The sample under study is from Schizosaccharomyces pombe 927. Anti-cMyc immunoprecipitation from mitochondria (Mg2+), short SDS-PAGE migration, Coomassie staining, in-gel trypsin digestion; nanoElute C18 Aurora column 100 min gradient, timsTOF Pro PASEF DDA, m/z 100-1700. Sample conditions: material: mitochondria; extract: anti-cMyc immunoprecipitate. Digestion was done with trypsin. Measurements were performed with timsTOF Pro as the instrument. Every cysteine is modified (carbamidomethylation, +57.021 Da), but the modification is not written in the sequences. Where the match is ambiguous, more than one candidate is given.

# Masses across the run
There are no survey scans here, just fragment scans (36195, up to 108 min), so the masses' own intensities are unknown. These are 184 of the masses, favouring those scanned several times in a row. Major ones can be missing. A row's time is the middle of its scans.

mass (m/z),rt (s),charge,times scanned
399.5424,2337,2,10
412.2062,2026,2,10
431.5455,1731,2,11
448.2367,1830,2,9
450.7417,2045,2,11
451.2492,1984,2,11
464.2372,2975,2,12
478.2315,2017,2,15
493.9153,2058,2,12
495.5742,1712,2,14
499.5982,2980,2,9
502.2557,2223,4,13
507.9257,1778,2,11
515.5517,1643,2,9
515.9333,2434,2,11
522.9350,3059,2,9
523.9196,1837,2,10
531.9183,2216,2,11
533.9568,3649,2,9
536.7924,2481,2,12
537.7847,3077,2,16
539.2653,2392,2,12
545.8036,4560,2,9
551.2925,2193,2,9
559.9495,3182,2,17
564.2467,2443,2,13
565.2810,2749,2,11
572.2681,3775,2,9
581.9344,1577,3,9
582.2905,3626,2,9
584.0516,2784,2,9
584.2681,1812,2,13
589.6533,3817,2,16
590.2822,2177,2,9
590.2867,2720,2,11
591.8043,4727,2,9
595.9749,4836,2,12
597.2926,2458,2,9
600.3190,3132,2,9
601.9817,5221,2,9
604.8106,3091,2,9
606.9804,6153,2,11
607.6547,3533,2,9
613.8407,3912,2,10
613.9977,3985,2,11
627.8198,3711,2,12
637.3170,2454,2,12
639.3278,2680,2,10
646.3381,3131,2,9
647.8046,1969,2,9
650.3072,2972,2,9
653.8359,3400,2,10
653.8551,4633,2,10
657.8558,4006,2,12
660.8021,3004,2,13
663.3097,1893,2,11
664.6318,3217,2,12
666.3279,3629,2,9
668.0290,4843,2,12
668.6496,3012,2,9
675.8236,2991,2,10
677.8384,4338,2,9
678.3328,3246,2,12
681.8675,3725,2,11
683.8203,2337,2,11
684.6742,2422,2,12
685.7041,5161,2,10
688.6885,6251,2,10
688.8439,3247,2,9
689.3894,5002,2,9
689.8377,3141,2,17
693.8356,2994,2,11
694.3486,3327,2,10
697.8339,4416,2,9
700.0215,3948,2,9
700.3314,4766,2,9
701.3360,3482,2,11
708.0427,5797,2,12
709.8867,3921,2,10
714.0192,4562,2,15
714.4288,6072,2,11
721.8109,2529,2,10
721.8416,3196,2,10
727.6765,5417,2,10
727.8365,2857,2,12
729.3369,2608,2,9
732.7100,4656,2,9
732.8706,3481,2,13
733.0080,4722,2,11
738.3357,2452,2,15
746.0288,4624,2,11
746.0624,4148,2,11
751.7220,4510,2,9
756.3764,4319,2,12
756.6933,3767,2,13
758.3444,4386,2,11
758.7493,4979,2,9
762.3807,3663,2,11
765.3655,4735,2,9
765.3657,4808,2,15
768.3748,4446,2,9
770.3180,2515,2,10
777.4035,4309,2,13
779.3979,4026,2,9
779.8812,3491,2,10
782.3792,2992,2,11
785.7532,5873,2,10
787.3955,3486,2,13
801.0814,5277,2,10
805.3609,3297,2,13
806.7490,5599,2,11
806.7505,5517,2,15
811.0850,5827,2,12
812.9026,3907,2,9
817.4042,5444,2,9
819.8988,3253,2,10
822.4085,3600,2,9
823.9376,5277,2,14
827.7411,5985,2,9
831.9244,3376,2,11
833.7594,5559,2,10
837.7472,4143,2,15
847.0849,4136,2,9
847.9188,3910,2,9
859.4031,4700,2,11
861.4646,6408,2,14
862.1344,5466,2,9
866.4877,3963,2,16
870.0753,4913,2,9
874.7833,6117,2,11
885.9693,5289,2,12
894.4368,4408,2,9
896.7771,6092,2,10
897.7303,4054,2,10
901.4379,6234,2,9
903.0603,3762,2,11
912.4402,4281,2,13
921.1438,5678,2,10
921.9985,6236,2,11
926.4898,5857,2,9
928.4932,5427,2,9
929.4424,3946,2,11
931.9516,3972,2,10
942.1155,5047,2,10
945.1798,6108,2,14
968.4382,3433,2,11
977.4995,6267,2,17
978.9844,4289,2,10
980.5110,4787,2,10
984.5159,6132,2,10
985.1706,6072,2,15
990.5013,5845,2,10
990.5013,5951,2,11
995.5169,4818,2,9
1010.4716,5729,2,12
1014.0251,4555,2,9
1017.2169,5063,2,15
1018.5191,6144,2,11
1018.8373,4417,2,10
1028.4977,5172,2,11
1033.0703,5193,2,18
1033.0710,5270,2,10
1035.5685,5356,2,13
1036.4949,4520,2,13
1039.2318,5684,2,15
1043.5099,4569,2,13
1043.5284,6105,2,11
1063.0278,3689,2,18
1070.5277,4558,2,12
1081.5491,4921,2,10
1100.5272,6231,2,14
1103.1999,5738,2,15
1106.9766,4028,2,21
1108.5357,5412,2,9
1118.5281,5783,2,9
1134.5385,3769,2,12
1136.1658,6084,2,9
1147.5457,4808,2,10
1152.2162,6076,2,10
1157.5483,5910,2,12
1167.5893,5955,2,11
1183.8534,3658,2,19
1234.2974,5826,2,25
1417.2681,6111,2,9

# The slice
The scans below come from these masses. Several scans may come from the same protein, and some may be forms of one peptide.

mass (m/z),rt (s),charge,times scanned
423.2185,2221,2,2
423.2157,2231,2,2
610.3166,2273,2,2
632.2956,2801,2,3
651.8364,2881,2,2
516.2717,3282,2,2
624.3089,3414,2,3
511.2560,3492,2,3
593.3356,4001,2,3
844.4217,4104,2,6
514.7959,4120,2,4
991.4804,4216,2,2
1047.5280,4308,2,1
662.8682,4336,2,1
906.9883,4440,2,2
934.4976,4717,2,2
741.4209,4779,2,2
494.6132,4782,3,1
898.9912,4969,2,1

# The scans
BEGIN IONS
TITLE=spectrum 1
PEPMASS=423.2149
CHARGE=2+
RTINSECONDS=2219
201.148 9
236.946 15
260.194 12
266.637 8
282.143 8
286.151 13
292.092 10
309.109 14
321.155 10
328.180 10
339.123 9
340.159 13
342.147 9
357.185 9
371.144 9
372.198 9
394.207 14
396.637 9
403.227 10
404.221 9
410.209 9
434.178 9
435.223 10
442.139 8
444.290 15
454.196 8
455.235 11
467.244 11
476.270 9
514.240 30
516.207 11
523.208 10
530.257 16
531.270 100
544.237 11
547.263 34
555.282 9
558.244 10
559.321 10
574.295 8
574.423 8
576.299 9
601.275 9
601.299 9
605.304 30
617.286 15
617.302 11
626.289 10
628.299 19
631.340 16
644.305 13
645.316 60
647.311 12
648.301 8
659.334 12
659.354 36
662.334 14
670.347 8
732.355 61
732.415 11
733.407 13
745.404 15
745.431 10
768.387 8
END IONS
Identified fragments:
y4 531.270
y5 +N 645.316
y6 +S 732.355
y2-NH3 286.151
y4-NH3 514.240
y5-NH3 628.299
b4-H2O 394.207
Top hit: LSNPMQR - fairly confident
Source protein: Mitochondrial escape protein 2 (yme2, O94689)

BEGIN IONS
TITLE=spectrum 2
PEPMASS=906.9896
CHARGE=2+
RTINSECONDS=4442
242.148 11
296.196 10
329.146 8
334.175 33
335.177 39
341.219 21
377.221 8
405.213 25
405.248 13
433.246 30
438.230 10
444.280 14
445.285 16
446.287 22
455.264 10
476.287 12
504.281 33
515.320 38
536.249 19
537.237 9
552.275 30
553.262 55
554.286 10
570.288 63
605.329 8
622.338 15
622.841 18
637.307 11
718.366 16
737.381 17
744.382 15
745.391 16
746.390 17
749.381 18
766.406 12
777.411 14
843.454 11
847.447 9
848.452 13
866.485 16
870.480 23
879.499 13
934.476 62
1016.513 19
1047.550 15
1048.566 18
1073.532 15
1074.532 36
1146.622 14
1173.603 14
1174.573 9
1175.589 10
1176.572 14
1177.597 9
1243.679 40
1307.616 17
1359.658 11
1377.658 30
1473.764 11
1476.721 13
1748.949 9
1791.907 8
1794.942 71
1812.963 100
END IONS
Identified fragments:
y4 515.320
y7 +ANM(+15.99) 847.447
y8 +S 934.476
y9 +L 1047.550
y10 +V 1146.622
y11 +P 1243.679
y11 2+ 622.338
b2 +QL 242.148
b3 +V 341.219
b4 +N 455.264
b5 +D 570.288
b7 +PV 766.406
b8 +L 879.499
y8-CH4SO 870.480
y14-H2O 2+ 777.411
b4-NH3 438.230
b5-H2O 552.275
b5-NH3 553.262
b7-NH3 749.381
p 1812.963
int VND 329.146
y11 2+ isotope 622.841
Top hit: QLVNDPVLSANM(+15.99)QLVR - confident
Source protein: Mitochondrial escape protein 2 (yme2, O94689)

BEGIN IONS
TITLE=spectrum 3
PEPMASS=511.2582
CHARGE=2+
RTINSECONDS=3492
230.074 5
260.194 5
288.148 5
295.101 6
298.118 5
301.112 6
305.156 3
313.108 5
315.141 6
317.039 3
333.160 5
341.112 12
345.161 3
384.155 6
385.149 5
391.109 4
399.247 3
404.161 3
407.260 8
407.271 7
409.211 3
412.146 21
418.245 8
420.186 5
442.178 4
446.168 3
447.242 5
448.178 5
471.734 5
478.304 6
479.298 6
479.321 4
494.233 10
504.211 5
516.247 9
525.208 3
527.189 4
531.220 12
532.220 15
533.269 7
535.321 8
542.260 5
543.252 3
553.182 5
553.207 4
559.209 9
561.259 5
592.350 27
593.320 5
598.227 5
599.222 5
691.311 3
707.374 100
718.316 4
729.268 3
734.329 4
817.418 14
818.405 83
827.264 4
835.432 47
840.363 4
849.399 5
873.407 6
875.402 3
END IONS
Identified fragments:
y2 +LK 260.194
y3 +F 407.260
y4 +A 478.304
y5 +G 535.321
y6 +G 592.350
y7 +D 707.374
y8 +Q 835.432
b2 +WQ 315.141
b8 875.402
y8-H2O 817.418
y8-NH3 818.405
y8-H2O 2+ 409.211
b2-NH3 298.118
b5-NH3 527.189
b6-NH3 598.227
int DGG 230.074
int QDG 301.112
Top hit: WQDGGAFLK - confident
Source protein: Mitochondrial escape protein 2 (yme2, O94689)

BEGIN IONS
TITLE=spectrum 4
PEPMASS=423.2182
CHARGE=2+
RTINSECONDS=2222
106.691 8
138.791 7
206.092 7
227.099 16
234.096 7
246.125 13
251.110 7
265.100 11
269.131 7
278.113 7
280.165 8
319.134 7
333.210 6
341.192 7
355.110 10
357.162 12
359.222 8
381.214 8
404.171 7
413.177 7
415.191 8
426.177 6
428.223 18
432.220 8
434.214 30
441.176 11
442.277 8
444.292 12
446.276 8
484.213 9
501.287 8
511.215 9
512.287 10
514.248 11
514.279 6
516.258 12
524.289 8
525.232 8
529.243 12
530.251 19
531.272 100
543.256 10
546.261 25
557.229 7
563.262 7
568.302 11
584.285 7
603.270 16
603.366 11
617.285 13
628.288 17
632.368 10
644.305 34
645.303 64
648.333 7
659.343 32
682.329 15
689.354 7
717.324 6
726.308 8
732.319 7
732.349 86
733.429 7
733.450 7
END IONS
The same precursor as scan 1 and at about the same time. Recurring here: scan 1's y4, y5 and y6.
Identified fragments:
y3 +MQR 434.214
y4 +P 531.272
y5 +N 645.303
y6 +S 732.349
b5 543.256
y4-NH3 514.248
y5-NH3 628.288
Top hit: LSNPMQR - confident
Source protein: Mitochondrial escape protein 2 (yme2, O94689)

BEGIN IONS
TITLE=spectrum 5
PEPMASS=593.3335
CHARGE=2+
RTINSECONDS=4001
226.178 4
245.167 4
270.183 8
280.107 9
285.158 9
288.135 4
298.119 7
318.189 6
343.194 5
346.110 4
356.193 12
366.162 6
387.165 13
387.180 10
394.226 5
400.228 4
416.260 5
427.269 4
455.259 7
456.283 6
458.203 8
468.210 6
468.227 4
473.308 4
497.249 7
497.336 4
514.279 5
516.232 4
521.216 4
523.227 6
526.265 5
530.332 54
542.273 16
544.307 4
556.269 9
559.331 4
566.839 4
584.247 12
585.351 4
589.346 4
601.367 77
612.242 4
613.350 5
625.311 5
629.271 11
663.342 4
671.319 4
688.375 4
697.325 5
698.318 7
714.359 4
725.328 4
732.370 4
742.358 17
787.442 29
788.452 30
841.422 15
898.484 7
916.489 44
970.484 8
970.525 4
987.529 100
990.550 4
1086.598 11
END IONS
Identified fragments:
y4 473.308
y5 +G 530.332
y6 +A 601.367
y7 +W 787.442
y7 2+ 394.226
y8 +E 916.489
y9 +A 987.529
y10 +V 1086.598
b3 +VVA 270.183
y4-NH3 456.283
y8-H2O 898.484
int GNL 285.158
int AGNL 356.193
int AEW 387.165
int AEWA 458.203
y7 isotope 788.452
Top hit: VVAEWAGNLVK - confident
Source protein: Mitochondrial escape protein 2 (yme2, O94689)

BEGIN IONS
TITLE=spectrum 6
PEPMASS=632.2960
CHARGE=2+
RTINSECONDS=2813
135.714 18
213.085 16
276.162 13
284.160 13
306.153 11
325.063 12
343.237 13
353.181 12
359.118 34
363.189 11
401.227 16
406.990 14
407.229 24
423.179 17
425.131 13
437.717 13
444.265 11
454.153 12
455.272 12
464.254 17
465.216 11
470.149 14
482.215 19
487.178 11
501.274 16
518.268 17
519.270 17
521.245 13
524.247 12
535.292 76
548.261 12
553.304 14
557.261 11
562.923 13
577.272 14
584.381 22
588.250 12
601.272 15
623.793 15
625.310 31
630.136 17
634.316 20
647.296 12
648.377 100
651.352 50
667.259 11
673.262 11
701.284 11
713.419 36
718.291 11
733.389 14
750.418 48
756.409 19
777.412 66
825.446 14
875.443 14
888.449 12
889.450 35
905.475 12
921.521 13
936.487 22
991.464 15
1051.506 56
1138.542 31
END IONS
Identified fragments:
y3 +M(+15.99)LK 407.229
y4 +Q 535.292
y5 +L 648.377
y6 +E 777.412
y7 +Q 905.475
b3 +NDE 359.118
b4 +Q 487.178
y4-NH3 518.268
y6-CH4SO 713.419
y7-NH3 888.449
b4-NH3 470.149
p-NH3 2+ 623.793
Top hit: NDEQELQM(+15.99)LK - confident
Source protein: Mitochondrial escape protein 2 (yme2, O94689)

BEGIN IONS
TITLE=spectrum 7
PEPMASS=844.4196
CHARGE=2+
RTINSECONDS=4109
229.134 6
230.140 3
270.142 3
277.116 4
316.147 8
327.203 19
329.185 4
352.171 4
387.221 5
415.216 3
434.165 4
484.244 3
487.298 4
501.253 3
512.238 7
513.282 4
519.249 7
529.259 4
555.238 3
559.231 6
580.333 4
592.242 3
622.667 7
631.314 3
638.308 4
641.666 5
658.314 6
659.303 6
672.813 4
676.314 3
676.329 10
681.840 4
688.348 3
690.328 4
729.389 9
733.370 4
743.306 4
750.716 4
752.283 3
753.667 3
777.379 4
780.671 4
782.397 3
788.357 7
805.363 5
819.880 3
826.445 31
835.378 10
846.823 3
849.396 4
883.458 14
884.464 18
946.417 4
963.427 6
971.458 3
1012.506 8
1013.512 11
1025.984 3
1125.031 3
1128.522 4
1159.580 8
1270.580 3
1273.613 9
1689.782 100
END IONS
Identified fragments:
y4 519.249
y6 +PL 729.389
y7 +P 826.445
y8 +G 883.458
y9 +E 1012.506
y10 +F 1159.580
y11 +N 1273.613
b3 +TVD 316.147
b4 +V 415.216
b5 +N 529.259
b6 +F 676.329
b7 +E 805.363
b5-NH3 512.238
b6-H2O 658.314
b6-NH3 659.303
b7-NH3 788.357
a4 387.221
a7 777.379
Top hit: TVDVNFEGPPLSQER - confident
Source protein: Mitochondrial escape protein 2 (yme2, O94689)

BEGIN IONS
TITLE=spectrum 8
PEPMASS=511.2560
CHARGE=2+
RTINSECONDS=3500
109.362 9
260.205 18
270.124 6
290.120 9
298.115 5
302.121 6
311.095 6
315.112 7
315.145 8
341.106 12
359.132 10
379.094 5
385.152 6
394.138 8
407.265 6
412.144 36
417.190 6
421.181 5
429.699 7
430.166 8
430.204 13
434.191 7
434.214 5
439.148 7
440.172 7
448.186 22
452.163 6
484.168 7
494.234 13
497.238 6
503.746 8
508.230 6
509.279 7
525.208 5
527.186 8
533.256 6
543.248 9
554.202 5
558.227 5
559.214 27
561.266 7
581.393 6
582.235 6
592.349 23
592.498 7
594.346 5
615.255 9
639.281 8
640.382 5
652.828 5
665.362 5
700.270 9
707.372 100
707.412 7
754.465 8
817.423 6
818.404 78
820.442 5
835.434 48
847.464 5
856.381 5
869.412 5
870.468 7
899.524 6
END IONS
The same precursor as scan 3 and at about the same time. Shared peaks include scan 3's b2, y3, y6, y7 and y8.
Identified fragments:
y3 +FLK 407.265
y6 +GGA 592.349
y7 +D 707.372
y8 +Q 835.434
b2 +WQ 315.145
b3 +D 430.166
b6 +GGA 615.255
y8-H2O 817.423
y8-NH3 818.404
b2-NH3 298.115
b5-NH3 527.186
Top hit: WQDGGAFLK - confident
Source protein: Mitochondrial escape protein 2 (yme2, O94689)

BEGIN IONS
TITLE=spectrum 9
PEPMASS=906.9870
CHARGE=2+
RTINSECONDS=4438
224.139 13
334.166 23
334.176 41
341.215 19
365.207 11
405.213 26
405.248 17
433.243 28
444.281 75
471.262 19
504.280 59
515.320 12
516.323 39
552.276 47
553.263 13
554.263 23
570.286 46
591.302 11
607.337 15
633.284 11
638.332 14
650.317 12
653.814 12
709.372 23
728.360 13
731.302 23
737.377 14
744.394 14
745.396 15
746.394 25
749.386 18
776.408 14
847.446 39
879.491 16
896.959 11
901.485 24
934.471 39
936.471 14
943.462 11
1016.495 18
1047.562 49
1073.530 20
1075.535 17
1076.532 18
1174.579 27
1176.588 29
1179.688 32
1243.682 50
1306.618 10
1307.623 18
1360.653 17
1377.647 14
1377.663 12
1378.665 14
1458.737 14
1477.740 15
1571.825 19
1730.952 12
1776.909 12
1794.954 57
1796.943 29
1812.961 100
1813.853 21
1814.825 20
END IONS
The same precursor as scan 2 and at about the same time. The peaks in common include scan 2's b3, b5, b8, y4, y7, y8, y9 and y11.
Identified fragments:
y4 515.320
y6 +NM(+15.99) 776.408
y7 +A 847.446
y8 +S 934.471
y9 +L 1047.562
y11 +PV 1243.682
y14 +VND 1571.825
b3 +QLV 341.215
b5 +ND 570.286
b8 +PVL 879.491
y11-CH4SO 1179.688
y13-NH3 2+ 728.360
b2-H2O 224.139
b5-H2O 552.276
b5-NH3 553.263
b6-NH3 650.317
b7-NH3 749.386
p 1812.961
Top hit: QLVNDPVLSANM(+15.99)QLVR - confident
Source protein: Mitochondrial escape protein 2 (yme2, O94689)

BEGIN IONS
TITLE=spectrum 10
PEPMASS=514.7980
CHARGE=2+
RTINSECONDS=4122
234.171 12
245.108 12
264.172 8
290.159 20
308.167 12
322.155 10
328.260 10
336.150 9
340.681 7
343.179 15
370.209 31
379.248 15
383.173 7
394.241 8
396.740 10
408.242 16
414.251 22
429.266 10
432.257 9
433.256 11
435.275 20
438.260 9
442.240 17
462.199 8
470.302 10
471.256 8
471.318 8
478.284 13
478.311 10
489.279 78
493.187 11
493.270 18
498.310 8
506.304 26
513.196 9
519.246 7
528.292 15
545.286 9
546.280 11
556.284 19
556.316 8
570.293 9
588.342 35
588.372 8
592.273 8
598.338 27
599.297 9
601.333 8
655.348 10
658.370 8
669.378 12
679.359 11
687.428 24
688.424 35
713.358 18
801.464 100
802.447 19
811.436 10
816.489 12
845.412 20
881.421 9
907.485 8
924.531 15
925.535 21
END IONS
Identified fragments:
y3 +WVK 432.257
y4 +G 489.279
y5 +V 588.342
y6 +V 687.428
y7 +N 801.464
y3-H2O 414.251
int NVVG 370.209
int VVGW 442.240
Top hit: NINVVGWVK - confident
Source protein: Mitochondrial escape protein 2 (yme2, O94689)

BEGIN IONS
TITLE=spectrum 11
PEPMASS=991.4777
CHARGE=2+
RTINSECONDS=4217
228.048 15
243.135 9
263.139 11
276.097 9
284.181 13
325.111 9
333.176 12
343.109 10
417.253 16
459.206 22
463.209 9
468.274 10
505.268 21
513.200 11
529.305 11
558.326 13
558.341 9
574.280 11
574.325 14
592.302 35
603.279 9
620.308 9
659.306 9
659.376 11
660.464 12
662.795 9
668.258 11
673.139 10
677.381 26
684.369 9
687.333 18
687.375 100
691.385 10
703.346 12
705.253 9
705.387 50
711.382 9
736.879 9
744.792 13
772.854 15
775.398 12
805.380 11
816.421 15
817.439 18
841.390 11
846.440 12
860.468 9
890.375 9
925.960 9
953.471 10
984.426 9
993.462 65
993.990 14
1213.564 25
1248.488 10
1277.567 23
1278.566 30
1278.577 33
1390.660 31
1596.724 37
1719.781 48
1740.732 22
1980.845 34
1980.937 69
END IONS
Identified fragments:
y3 +ELR 417.253
y6 +QTE 775.398
y10 1277.567
y11 +L 1390.660
b2 +YV 263.139
b4 +IE 505.268
b5 +S 592.302
b6 +L 705.387
b6-H2O 687.375
y10 isotope 1278.566
y10 isotope 1278.577
Top hit: YVIESLPEEM(+15.99)QTEELR - fairly confident
Source protein: Mitochondrial escape protein 2 (yme2, O94689)

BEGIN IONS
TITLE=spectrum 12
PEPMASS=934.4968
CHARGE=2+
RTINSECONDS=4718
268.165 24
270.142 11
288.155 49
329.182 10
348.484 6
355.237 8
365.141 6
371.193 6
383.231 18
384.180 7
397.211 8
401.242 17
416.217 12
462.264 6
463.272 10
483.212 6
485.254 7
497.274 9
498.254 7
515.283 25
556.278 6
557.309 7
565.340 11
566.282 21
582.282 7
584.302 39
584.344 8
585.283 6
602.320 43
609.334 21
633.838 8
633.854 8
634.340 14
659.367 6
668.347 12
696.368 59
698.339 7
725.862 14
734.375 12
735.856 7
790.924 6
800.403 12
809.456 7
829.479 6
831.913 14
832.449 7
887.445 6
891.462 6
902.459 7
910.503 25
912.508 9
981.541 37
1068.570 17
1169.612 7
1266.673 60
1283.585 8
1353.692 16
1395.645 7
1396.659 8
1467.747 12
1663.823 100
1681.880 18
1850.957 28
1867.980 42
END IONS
Identified fragments:
y4 462.264
y5 +F 609.334
y6 +S 696.368
y7 +L 809.456
y8 +T 910.503
y9 +A 981.541
y10 +S 1068.570
y11 +T 1169.612
y12 +P 1266.673
y12 2+ 633.838
y13 +S 1353.692
y14 +N 1467.747
y14 2+ 734.375
y15 2+ +I 790.924
y16 +T 1681.880
b3 +SVT 288.155
b4 +I 401.242
b5 +N 515.283
b6 +S 602.320
b8 +PT 800.403
b9 +S 887.445
y13-H2O 2+ 668.347
y14-NH3 2+ 725.862
y16-H2O 2+ 832.449
b3-H2O 270.142
b4-H2O 383.231
b5-H2O 497.274
b5-NH3 498.254
b6-H2O 584.302
b6-NH3 585.283
p 1867.980
int TIN 329.182
int TINS 416.217
Top hit: SVTINSPTSATLSFSSLR - confident
Source protein: Mitochondrial escape protein 2 (yme2, O94689)

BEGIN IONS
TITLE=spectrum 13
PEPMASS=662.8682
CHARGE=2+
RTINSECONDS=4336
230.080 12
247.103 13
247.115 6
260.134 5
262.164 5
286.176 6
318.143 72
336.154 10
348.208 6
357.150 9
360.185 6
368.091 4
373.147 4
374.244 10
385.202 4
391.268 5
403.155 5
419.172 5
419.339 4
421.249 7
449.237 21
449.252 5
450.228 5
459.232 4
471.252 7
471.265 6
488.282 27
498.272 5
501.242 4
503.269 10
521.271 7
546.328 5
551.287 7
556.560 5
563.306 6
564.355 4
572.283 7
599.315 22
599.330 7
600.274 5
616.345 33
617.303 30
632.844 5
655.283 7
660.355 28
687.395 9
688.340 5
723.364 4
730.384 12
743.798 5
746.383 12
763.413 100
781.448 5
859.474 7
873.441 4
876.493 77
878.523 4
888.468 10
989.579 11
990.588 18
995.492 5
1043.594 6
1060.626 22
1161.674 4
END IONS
Identified fragments:
y3 +NLK 374.244
y4 +N 488.282
y5 +Q 616.345
y6 +F 763.413
y7 +L 876.493
y8 +L 989.579
y9 +A 1060.626
y10 +T 1161.674
b3 +YTA 336.154
b4 +L 449.237
y4-NH3 471.252
y5-NH3 599.315
y6-NH3 746.383
y7-NH3 859.474
y9-NH3 1043.594
b2-H2O 247.103
b3-H2O 318.143
a4 421.249
int TAL 286.176
int QNN 357.150
Top hit: YTALLFQNNLK - confident
Source protein: Mitochondrial escape protein 2 (yme2, O94689)

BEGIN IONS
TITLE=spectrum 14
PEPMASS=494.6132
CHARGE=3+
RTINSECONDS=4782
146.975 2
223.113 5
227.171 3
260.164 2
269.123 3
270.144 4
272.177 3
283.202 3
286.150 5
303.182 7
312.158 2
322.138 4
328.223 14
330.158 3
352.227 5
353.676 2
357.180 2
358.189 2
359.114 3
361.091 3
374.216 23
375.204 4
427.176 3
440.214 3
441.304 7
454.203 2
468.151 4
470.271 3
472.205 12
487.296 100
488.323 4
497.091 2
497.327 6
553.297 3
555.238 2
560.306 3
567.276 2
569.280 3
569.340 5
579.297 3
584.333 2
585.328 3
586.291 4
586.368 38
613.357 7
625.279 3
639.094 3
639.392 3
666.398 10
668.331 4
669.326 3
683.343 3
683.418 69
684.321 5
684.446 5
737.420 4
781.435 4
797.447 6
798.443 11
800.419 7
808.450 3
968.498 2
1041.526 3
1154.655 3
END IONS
Identified fragments:
y2 +QR 303.182
y3 +A 374.216
y4 +L 487.296
y5 +V 586.368
y6 +P 683.418
y7 +D 798.443
y10 +GDA 1041.526
b3 +TLL 328.223
b4 +L 441.304
b6 +GD 613.357
y2-NH3 286.150
y4-NH3 470.271
y5-NH3 569.340
y6-NH3 666.398
y7-NH3 781.435
int DPV 312.158
int LGDA 357.180
Top hit: TLLLGDADPVLAQR - confident
Source protein: Mitochondrial escape protein 2 (yme2, O94689)

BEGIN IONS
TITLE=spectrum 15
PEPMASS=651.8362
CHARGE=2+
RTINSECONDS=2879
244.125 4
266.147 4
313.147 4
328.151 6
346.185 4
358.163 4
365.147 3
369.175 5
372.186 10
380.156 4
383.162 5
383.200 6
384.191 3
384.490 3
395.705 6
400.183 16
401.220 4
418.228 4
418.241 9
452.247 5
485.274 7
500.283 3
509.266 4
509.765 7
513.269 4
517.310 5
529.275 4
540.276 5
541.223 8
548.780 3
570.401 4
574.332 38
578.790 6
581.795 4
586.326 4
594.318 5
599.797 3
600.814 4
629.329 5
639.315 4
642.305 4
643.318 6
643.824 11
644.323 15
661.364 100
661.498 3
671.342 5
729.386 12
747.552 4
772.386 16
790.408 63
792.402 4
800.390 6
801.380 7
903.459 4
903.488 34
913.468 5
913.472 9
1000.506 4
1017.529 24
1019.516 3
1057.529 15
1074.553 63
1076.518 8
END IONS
Identified fragments:
y3 +KDR 418.241
y4 +V 517.310
y5 +G 574.332
y6 +S 661.364
y7 +E 790.408
y7 2+ 395.705
y8 +L 903.488
y8 2+ 452.247
y9 +N 1017.529
y9 2+ 509.266
y10 +G 1074.553
y11 2+ +L 594.318
b4 400.183
b5 +L 513.269
b6 +E 642.305
y3-NH3 401.220
y4-NH3 500.283
y7-H2O 772.386
y9-NH3 1000.506
y10-NH3 1057.529
y10-NH3 2+ 529.275
b4-NH3 383.162
a4 372.186
a5 485.274
p-NH3 2+ 643.318
Top hit: DLGNLESGVKDR - confident
Source protein: Mitochondrial escape protein 2 (yme2, O94689)

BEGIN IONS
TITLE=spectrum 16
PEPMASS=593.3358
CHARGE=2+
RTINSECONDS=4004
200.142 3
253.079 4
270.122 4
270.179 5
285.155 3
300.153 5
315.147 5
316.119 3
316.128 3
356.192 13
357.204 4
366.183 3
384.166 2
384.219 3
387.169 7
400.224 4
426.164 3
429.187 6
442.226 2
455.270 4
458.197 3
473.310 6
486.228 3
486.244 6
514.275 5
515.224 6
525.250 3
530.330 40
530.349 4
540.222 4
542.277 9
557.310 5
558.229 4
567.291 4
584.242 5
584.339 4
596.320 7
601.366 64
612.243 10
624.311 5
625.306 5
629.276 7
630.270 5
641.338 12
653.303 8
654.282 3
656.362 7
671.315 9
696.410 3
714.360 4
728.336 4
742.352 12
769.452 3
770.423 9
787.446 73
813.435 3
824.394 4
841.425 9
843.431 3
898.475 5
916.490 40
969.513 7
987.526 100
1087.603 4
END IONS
The same precursor as scan 5 and at about the same time. Recurring here: scan 5's b3, y4, y5, y6, y7, y8 and y9.
Identified fragments:
y4 473.310
y5 +G 530.330
y6 +A 601.366
y7 +W 787.446
y8 +E 916.490
y9 +A 987.526
b3 +VVA 270.179
y7-NH3 770.423
y8-H2O 898.475
y9-H2O 969.513
b5-H2O 567.291
int GNL 285.155
int WAG 315.147
int EW 316.128
int AGNL 356.192
int AEW 387.169
int WAGN 429.187
Top hit: VVAEWAGNLVK - confident
Source protein: Mitochondrial escape protein 2 (yme2, O94689)

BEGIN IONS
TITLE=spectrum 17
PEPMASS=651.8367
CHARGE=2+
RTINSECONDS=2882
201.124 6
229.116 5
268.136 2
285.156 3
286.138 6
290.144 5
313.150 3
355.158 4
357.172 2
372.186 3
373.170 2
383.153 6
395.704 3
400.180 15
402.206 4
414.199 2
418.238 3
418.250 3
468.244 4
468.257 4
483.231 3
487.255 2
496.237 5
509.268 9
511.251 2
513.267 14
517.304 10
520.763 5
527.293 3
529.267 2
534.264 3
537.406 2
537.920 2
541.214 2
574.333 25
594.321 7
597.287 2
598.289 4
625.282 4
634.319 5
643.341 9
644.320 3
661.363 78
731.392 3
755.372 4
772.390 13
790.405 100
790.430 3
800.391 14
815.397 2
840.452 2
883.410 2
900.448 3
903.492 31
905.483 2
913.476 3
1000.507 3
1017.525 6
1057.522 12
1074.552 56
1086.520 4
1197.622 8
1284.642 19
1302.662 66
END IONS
The same precursor as scan 15 and at about the same time. Recurring here: scan 15's y6, y7, y7 2+, y8, y9, y9 2+, y10 and y11 2+.
Identified fragments:
y2 +DR 290.144
y3 +K 418.238
y4 +V 517.304
y5 +G 574.333
y6 +S 661.363
y7 +E 790.405
y7 2+ 395.704
y8 +L 903.492
y9 +N 1017.525
y9 2+ 509.268
y10 +G 1074.552
y11 2+ +L 594.321
b2 +DL 229.116
b3 +G 286.138
b4 +N 400.180
b5 +L 513.267
y6-H2O 643.341
y7-H2O 772.390
y9-NH3 1000.507
y10-NH3 1057.522
y10-NH3 2+ 529.267
b4-NH3 383.153
b5-NH3 496.237
b6-NH3 625.282
a2 201.124
a4 372.186
p 1302.662
int LGN 285.156
int ESGV 373.170
int GNLE 414.199
Top hit: DLGNLESGVKDR - confident
Source protein: Mitochondrial escape protein 2 (yme2, O94689)

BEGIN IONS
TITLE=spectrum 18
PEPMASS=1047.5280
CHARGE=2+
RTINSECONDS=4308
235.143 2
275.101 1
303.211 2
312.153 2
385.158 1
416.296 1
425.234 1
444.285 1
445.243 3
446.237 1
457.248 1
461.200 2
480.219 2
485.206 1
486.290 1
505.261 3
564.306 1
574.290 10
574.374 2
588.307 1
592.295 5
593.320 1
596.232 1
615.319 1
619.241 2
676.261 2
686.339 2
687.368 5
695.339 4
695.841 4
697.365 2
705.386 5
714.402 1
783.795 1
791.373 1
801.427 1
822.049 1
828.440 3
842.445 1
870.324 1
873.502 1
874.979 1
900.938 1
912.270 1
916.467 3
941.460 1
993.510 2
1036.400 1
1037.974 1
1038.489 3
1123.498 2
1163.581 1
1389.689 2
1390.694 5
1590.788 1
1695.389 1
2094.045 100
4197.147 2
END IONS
Relative to scan 11, this peptide measures about 112.10 Da heavier. The peaks in common include scan 11's b4, b5 and b6. Shifted by that mass: scan 11's y10 to 1389.689 (y11 here).
Identified fragments:
y2 +RK 303.211
y3 +L 416.296
y9 1163.581
y11 +PE 1389.689
y11 2+ 695.339
y15 2+ 916.467
b4 505.261
b5 +S 592.295
b6 +L 705.386
y11-H2O 2+ 686.339
b5-H2O 574.290
b6-H2O 687.368
a2 235.143
a5 564.306
p 2094.045
y11 2+ isotope 695.841
Top hit: YVIESLPEEMQTEELRK - fairly confident
Source protein: Mitochondrial escape protein 2 (yme2, O94689)

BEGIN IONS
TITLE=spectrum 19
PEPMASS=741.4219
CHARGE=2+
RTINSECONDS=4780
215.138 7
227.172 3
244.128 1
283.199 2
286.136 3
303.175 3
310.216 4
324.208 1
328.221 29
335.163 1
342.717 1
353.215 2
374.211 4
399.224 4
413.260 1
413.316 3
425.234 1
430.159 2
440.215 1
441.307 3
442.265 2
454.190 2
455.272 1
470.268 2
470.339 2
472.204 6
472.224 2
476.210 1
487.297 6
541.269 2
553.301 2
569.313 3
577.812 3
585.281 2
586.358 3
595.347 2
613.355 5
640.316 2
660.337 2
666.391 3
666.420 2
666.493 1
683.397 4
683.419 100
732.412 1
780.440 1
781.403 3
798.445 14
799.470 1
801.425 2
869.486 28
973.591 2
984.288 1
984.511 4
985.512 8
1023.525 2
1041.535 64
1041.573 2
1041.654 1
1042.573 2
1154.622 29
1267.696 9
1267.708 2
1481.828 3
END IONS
The same neutral mass as scan 14, at another charge and at about the same time. The peaks in common include that scan's b6, y2, y3, y4, y5, y6, y7 and y10.
Identified fragments:
y2 +QR 303.175
y3 +A 374.211
y4 +L 487.297
y5 +V 586.358
y6 +P 683.419
y7 +D 798.445
y8 +A 869.486
y9 +D 984.511
y10 +G 1041.535
y11 +L 1154.622
y11 2+ 577.812
y12 +L 1267.696
b2 +TL 215.138
b3 +L 328.221
b4 +L 441.307
b6 +GD 613.355
y4-NH3 470.268
y7-H2O 780.440
y10-H2O 1023.525
b3-H2O 310.216
b6-H2O 595.347
b7-H2O 666.391
b8-H2O 781.403
p-H2O 2+ 732.412
p 1481.828
int LLGD 399.224
Top hit: TLLLGDADPVLAQR - confident
Source protein: Mitochondrial escape protein 2 (yme2, O94689)

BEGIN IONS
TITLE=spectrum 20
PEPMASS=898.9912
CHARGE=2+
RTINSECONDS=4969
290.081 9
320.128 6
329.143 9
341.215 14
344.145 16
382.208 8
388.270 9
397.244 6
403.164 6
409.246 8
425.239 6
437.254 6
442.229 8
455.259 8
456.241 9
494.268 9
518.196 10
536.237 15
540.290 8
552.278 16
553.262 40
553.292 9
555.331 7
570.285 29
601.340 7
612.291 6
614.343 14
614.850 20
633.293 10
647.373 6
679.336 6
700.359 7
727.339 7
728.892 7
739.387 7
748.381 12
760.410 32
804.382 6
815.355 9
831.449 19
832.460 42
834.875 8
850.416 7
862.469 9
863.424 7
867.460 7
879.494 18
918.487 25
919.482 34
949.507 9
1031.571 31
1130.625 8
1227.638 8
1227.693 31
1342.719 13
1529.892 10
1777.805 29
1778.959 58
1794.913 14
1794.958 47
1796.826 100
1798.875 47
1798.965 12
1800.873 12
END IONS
Relative to scan 9, the neutral mass is about 15.99 Da lighter. Recurring here: scan 9's b3, b5 and b8. Moved by the same mass: scan 9's y6 to 760.410, y7 to 831.449, y8 to 918.487, y9 to 1031.571, y11 to 1227.693.
Identified fragments:
y6 760.410
y7 +A 831.449
y8 +S 918.487
y9 +L 1031.571
y10 +V 1130.625
y11 +P 1227.693
y11 2+ 614.343
y12 +D 1342.719
y13 2+ +N 728.892
b3 +QLV 341.215
b4 +N 455.259
b5 +D 570.285
b8 +PVL 879.494
b4-H2O 437.254
b5-H2O 552.278
b5-NH3 553.262
b8-NH3 862.469
b9-NH3 949.507
int VND 329.143
int PVLS 397.244
int DPVL 425.239
int LVND 442.229
y11 2+ isotope 614.850
Top hit: QLVNDPVLSANMQLVR - confident
Source protein: Mitochondrial escape protein 2 (yme2, O94689)

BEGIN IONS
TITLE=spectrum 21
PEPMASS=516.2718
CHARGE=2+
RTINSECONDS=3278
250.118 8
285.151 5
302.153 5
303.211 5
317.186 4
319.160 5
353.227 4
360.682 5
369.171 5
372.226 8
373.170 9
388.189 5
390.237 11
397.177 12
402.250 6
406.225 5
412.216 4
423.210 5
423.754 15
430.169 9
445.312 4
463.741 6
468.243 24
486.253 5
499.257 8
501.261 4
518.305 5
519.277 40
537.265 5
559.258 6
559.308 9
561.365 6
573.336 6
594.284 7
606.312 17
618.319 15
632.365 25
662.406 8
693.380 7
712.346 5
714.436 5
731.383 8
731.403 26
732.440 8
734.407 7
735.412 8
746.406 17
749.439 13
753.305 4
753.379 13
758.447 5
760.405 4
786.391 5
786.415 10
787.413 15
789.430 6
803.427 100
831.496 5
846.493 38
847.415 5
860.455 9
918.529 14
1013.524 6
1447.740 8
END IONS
Relative to scan 15, this peptide measures about 271.13 Da lighter. Moved by the same mass: that scan's y6 to 390.237 (y4 here), y7 to 519.277 (y5 here), y8 to 632.365 (y6 here), y9 to 746.406 (y7 here), y10 to 803.427 (y8 here).
Identified fragments:
y4 390.237
y5 +E 519.277
y6 +L 632.365
y7 +N 746.406
y8 +G 803.427
y4-H2O 372.226
y5-H2O 501.261
y8-NH3 786.391
int ESGV 373.170
Top hit: DLGNLESGVK - confident
Source protein: Mitochondrial escape protein 2 (yme2, O94689)

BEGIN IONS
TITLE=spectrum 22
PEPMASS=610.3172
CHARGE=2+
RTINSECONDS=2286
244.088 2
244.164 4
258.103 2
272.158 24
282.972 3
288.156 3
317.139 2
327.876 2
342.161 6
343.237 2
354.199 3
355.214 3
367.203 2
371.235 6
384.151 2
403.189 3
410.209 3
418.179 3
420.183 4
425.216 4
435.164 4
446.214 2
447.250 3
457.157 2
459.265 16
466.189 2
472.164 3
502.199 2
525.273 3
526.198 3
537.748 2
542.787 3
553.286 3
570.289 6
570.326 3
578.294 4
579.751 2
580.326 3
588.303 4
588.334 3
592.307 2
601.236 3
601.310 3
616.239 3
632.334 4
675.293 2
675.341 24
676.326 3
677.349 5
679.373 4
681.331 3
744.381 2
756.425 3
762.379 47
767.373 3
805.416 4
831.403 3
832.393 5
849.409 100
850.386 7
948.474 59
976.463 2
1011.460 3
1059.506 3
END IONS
Identified fragments:
y4 459.265
y5 +E 588.303
y6 +S 675.341
y7 +S 762.379
y8 +S 849.409
y9 +V 948.474
b3 +TGI 272.158
b4 +V 371.235
b7 +SSS 632.334
y5-H2O 570.289
y8-H2O 831.403
y8-NH3 832.393
a3 244.164
p-H2O 2+ 601.310
Top hit: TGIVSSSEGQVR - confident
Source protein: Mitochondrial escape protein 2 (yme2, O94689)

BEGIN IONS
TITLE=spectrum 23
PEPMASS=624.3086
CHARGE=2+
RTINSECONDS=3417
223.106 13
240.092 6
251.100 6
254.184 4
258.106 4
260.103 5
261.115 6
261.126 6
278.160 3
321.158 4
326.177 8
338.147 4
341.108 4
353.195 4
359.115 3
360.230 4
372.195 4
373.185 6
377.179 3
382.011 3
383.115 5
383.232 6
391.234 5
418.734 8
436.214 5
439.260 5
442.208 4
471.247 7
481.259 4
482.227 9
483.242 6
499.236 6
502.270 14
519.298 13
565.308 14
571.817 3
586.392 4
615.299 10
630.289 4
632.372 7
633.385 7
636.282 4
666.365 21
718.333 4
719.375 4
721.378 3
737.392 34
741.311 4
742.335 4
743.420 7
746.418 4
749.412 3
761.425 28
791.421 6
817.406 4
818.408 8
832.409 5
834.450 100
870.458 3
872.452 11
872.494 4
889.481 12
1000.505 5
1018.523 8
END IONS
Compared with scan 6, this peptide measures about 15.97 Da lighter. Recurring here: scan 6's b3. Shifted by that mass: that scan's y6 to 761.425, y7 to 889.481.
Identified fragments:
y3 +MLK 391.234
y4 +Q 519.298
y5 +L 632.372
y6 +E 761.425
y7 +Q 889.481
y8 +E 1018.523
b3 +NDE 359.115
y4-NH3 502.270
y6-H2O 743.420
y7-NH3 872.452
y8-H2O 1000.505
b3-H2O 341.108
p-H2O 2+ 615.299
Top hit: NDEQELQMLK - fairly confident
Source protein: Mitochondrial escape protein 2 (yme2, O94689)

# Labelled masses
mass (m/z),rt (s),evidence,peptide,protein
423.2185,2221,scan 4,LSNPMQR,yme2
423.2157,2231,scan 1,LSNPMQR,yme2
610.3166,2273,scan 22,TGIVSSSEGQVR,yme2
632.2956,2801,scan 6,NDEQELQM(+15.99)LK,yme2
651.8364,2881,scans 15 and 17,DLGNLESGVKDR,yme2
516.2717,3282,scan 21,DLGNLESGVK,yme2
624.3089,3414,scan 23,NDEQELQMLK,yme2
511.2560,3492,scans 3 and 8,WQDGGAFLK,yme2
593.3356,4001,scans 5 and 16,VVAEWAGNLVK,yme2
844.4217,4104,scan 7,TVDVNFEGPPLSQER,yme2
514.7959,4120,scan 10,NINVVGWVK,yme2
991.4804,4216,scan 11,YVIESLPEEM(+15.99)QTEELR,yme2
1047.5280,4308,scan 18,YVIESLPEEMQTEELRK,yme2
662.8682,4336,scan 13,YTALLFQNNLK,yme2
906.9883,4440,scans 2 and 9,QLVNDPVLSANM(+15.99)QLVR,yme2
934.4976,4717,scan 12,SVTINSPTSATLSFSSLR,yme2
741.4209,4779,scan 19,TLLLGDADPVLAQR,yme2
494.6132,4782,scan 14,TLLLGDADPVLAQR,yme2
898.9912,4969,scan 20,QLVNDPVLSANMQLVR,yme2

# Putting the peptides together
- Scans 1, 2, 3, 4, 5, 6, 7, 8, 9, 10, 11, 12, 13, 14, 15, 16, 17, 18, 19, 20, 21, 22 and 23: 15 peptides of Mitochondrial escape protein 2 (yme2, O94689). These scans cover residues 67-77, 99-107, 164-178, 191-208, 287-295, 417-428, 480-497, 527-557, 690-705 and 719-740 of its 773 residues.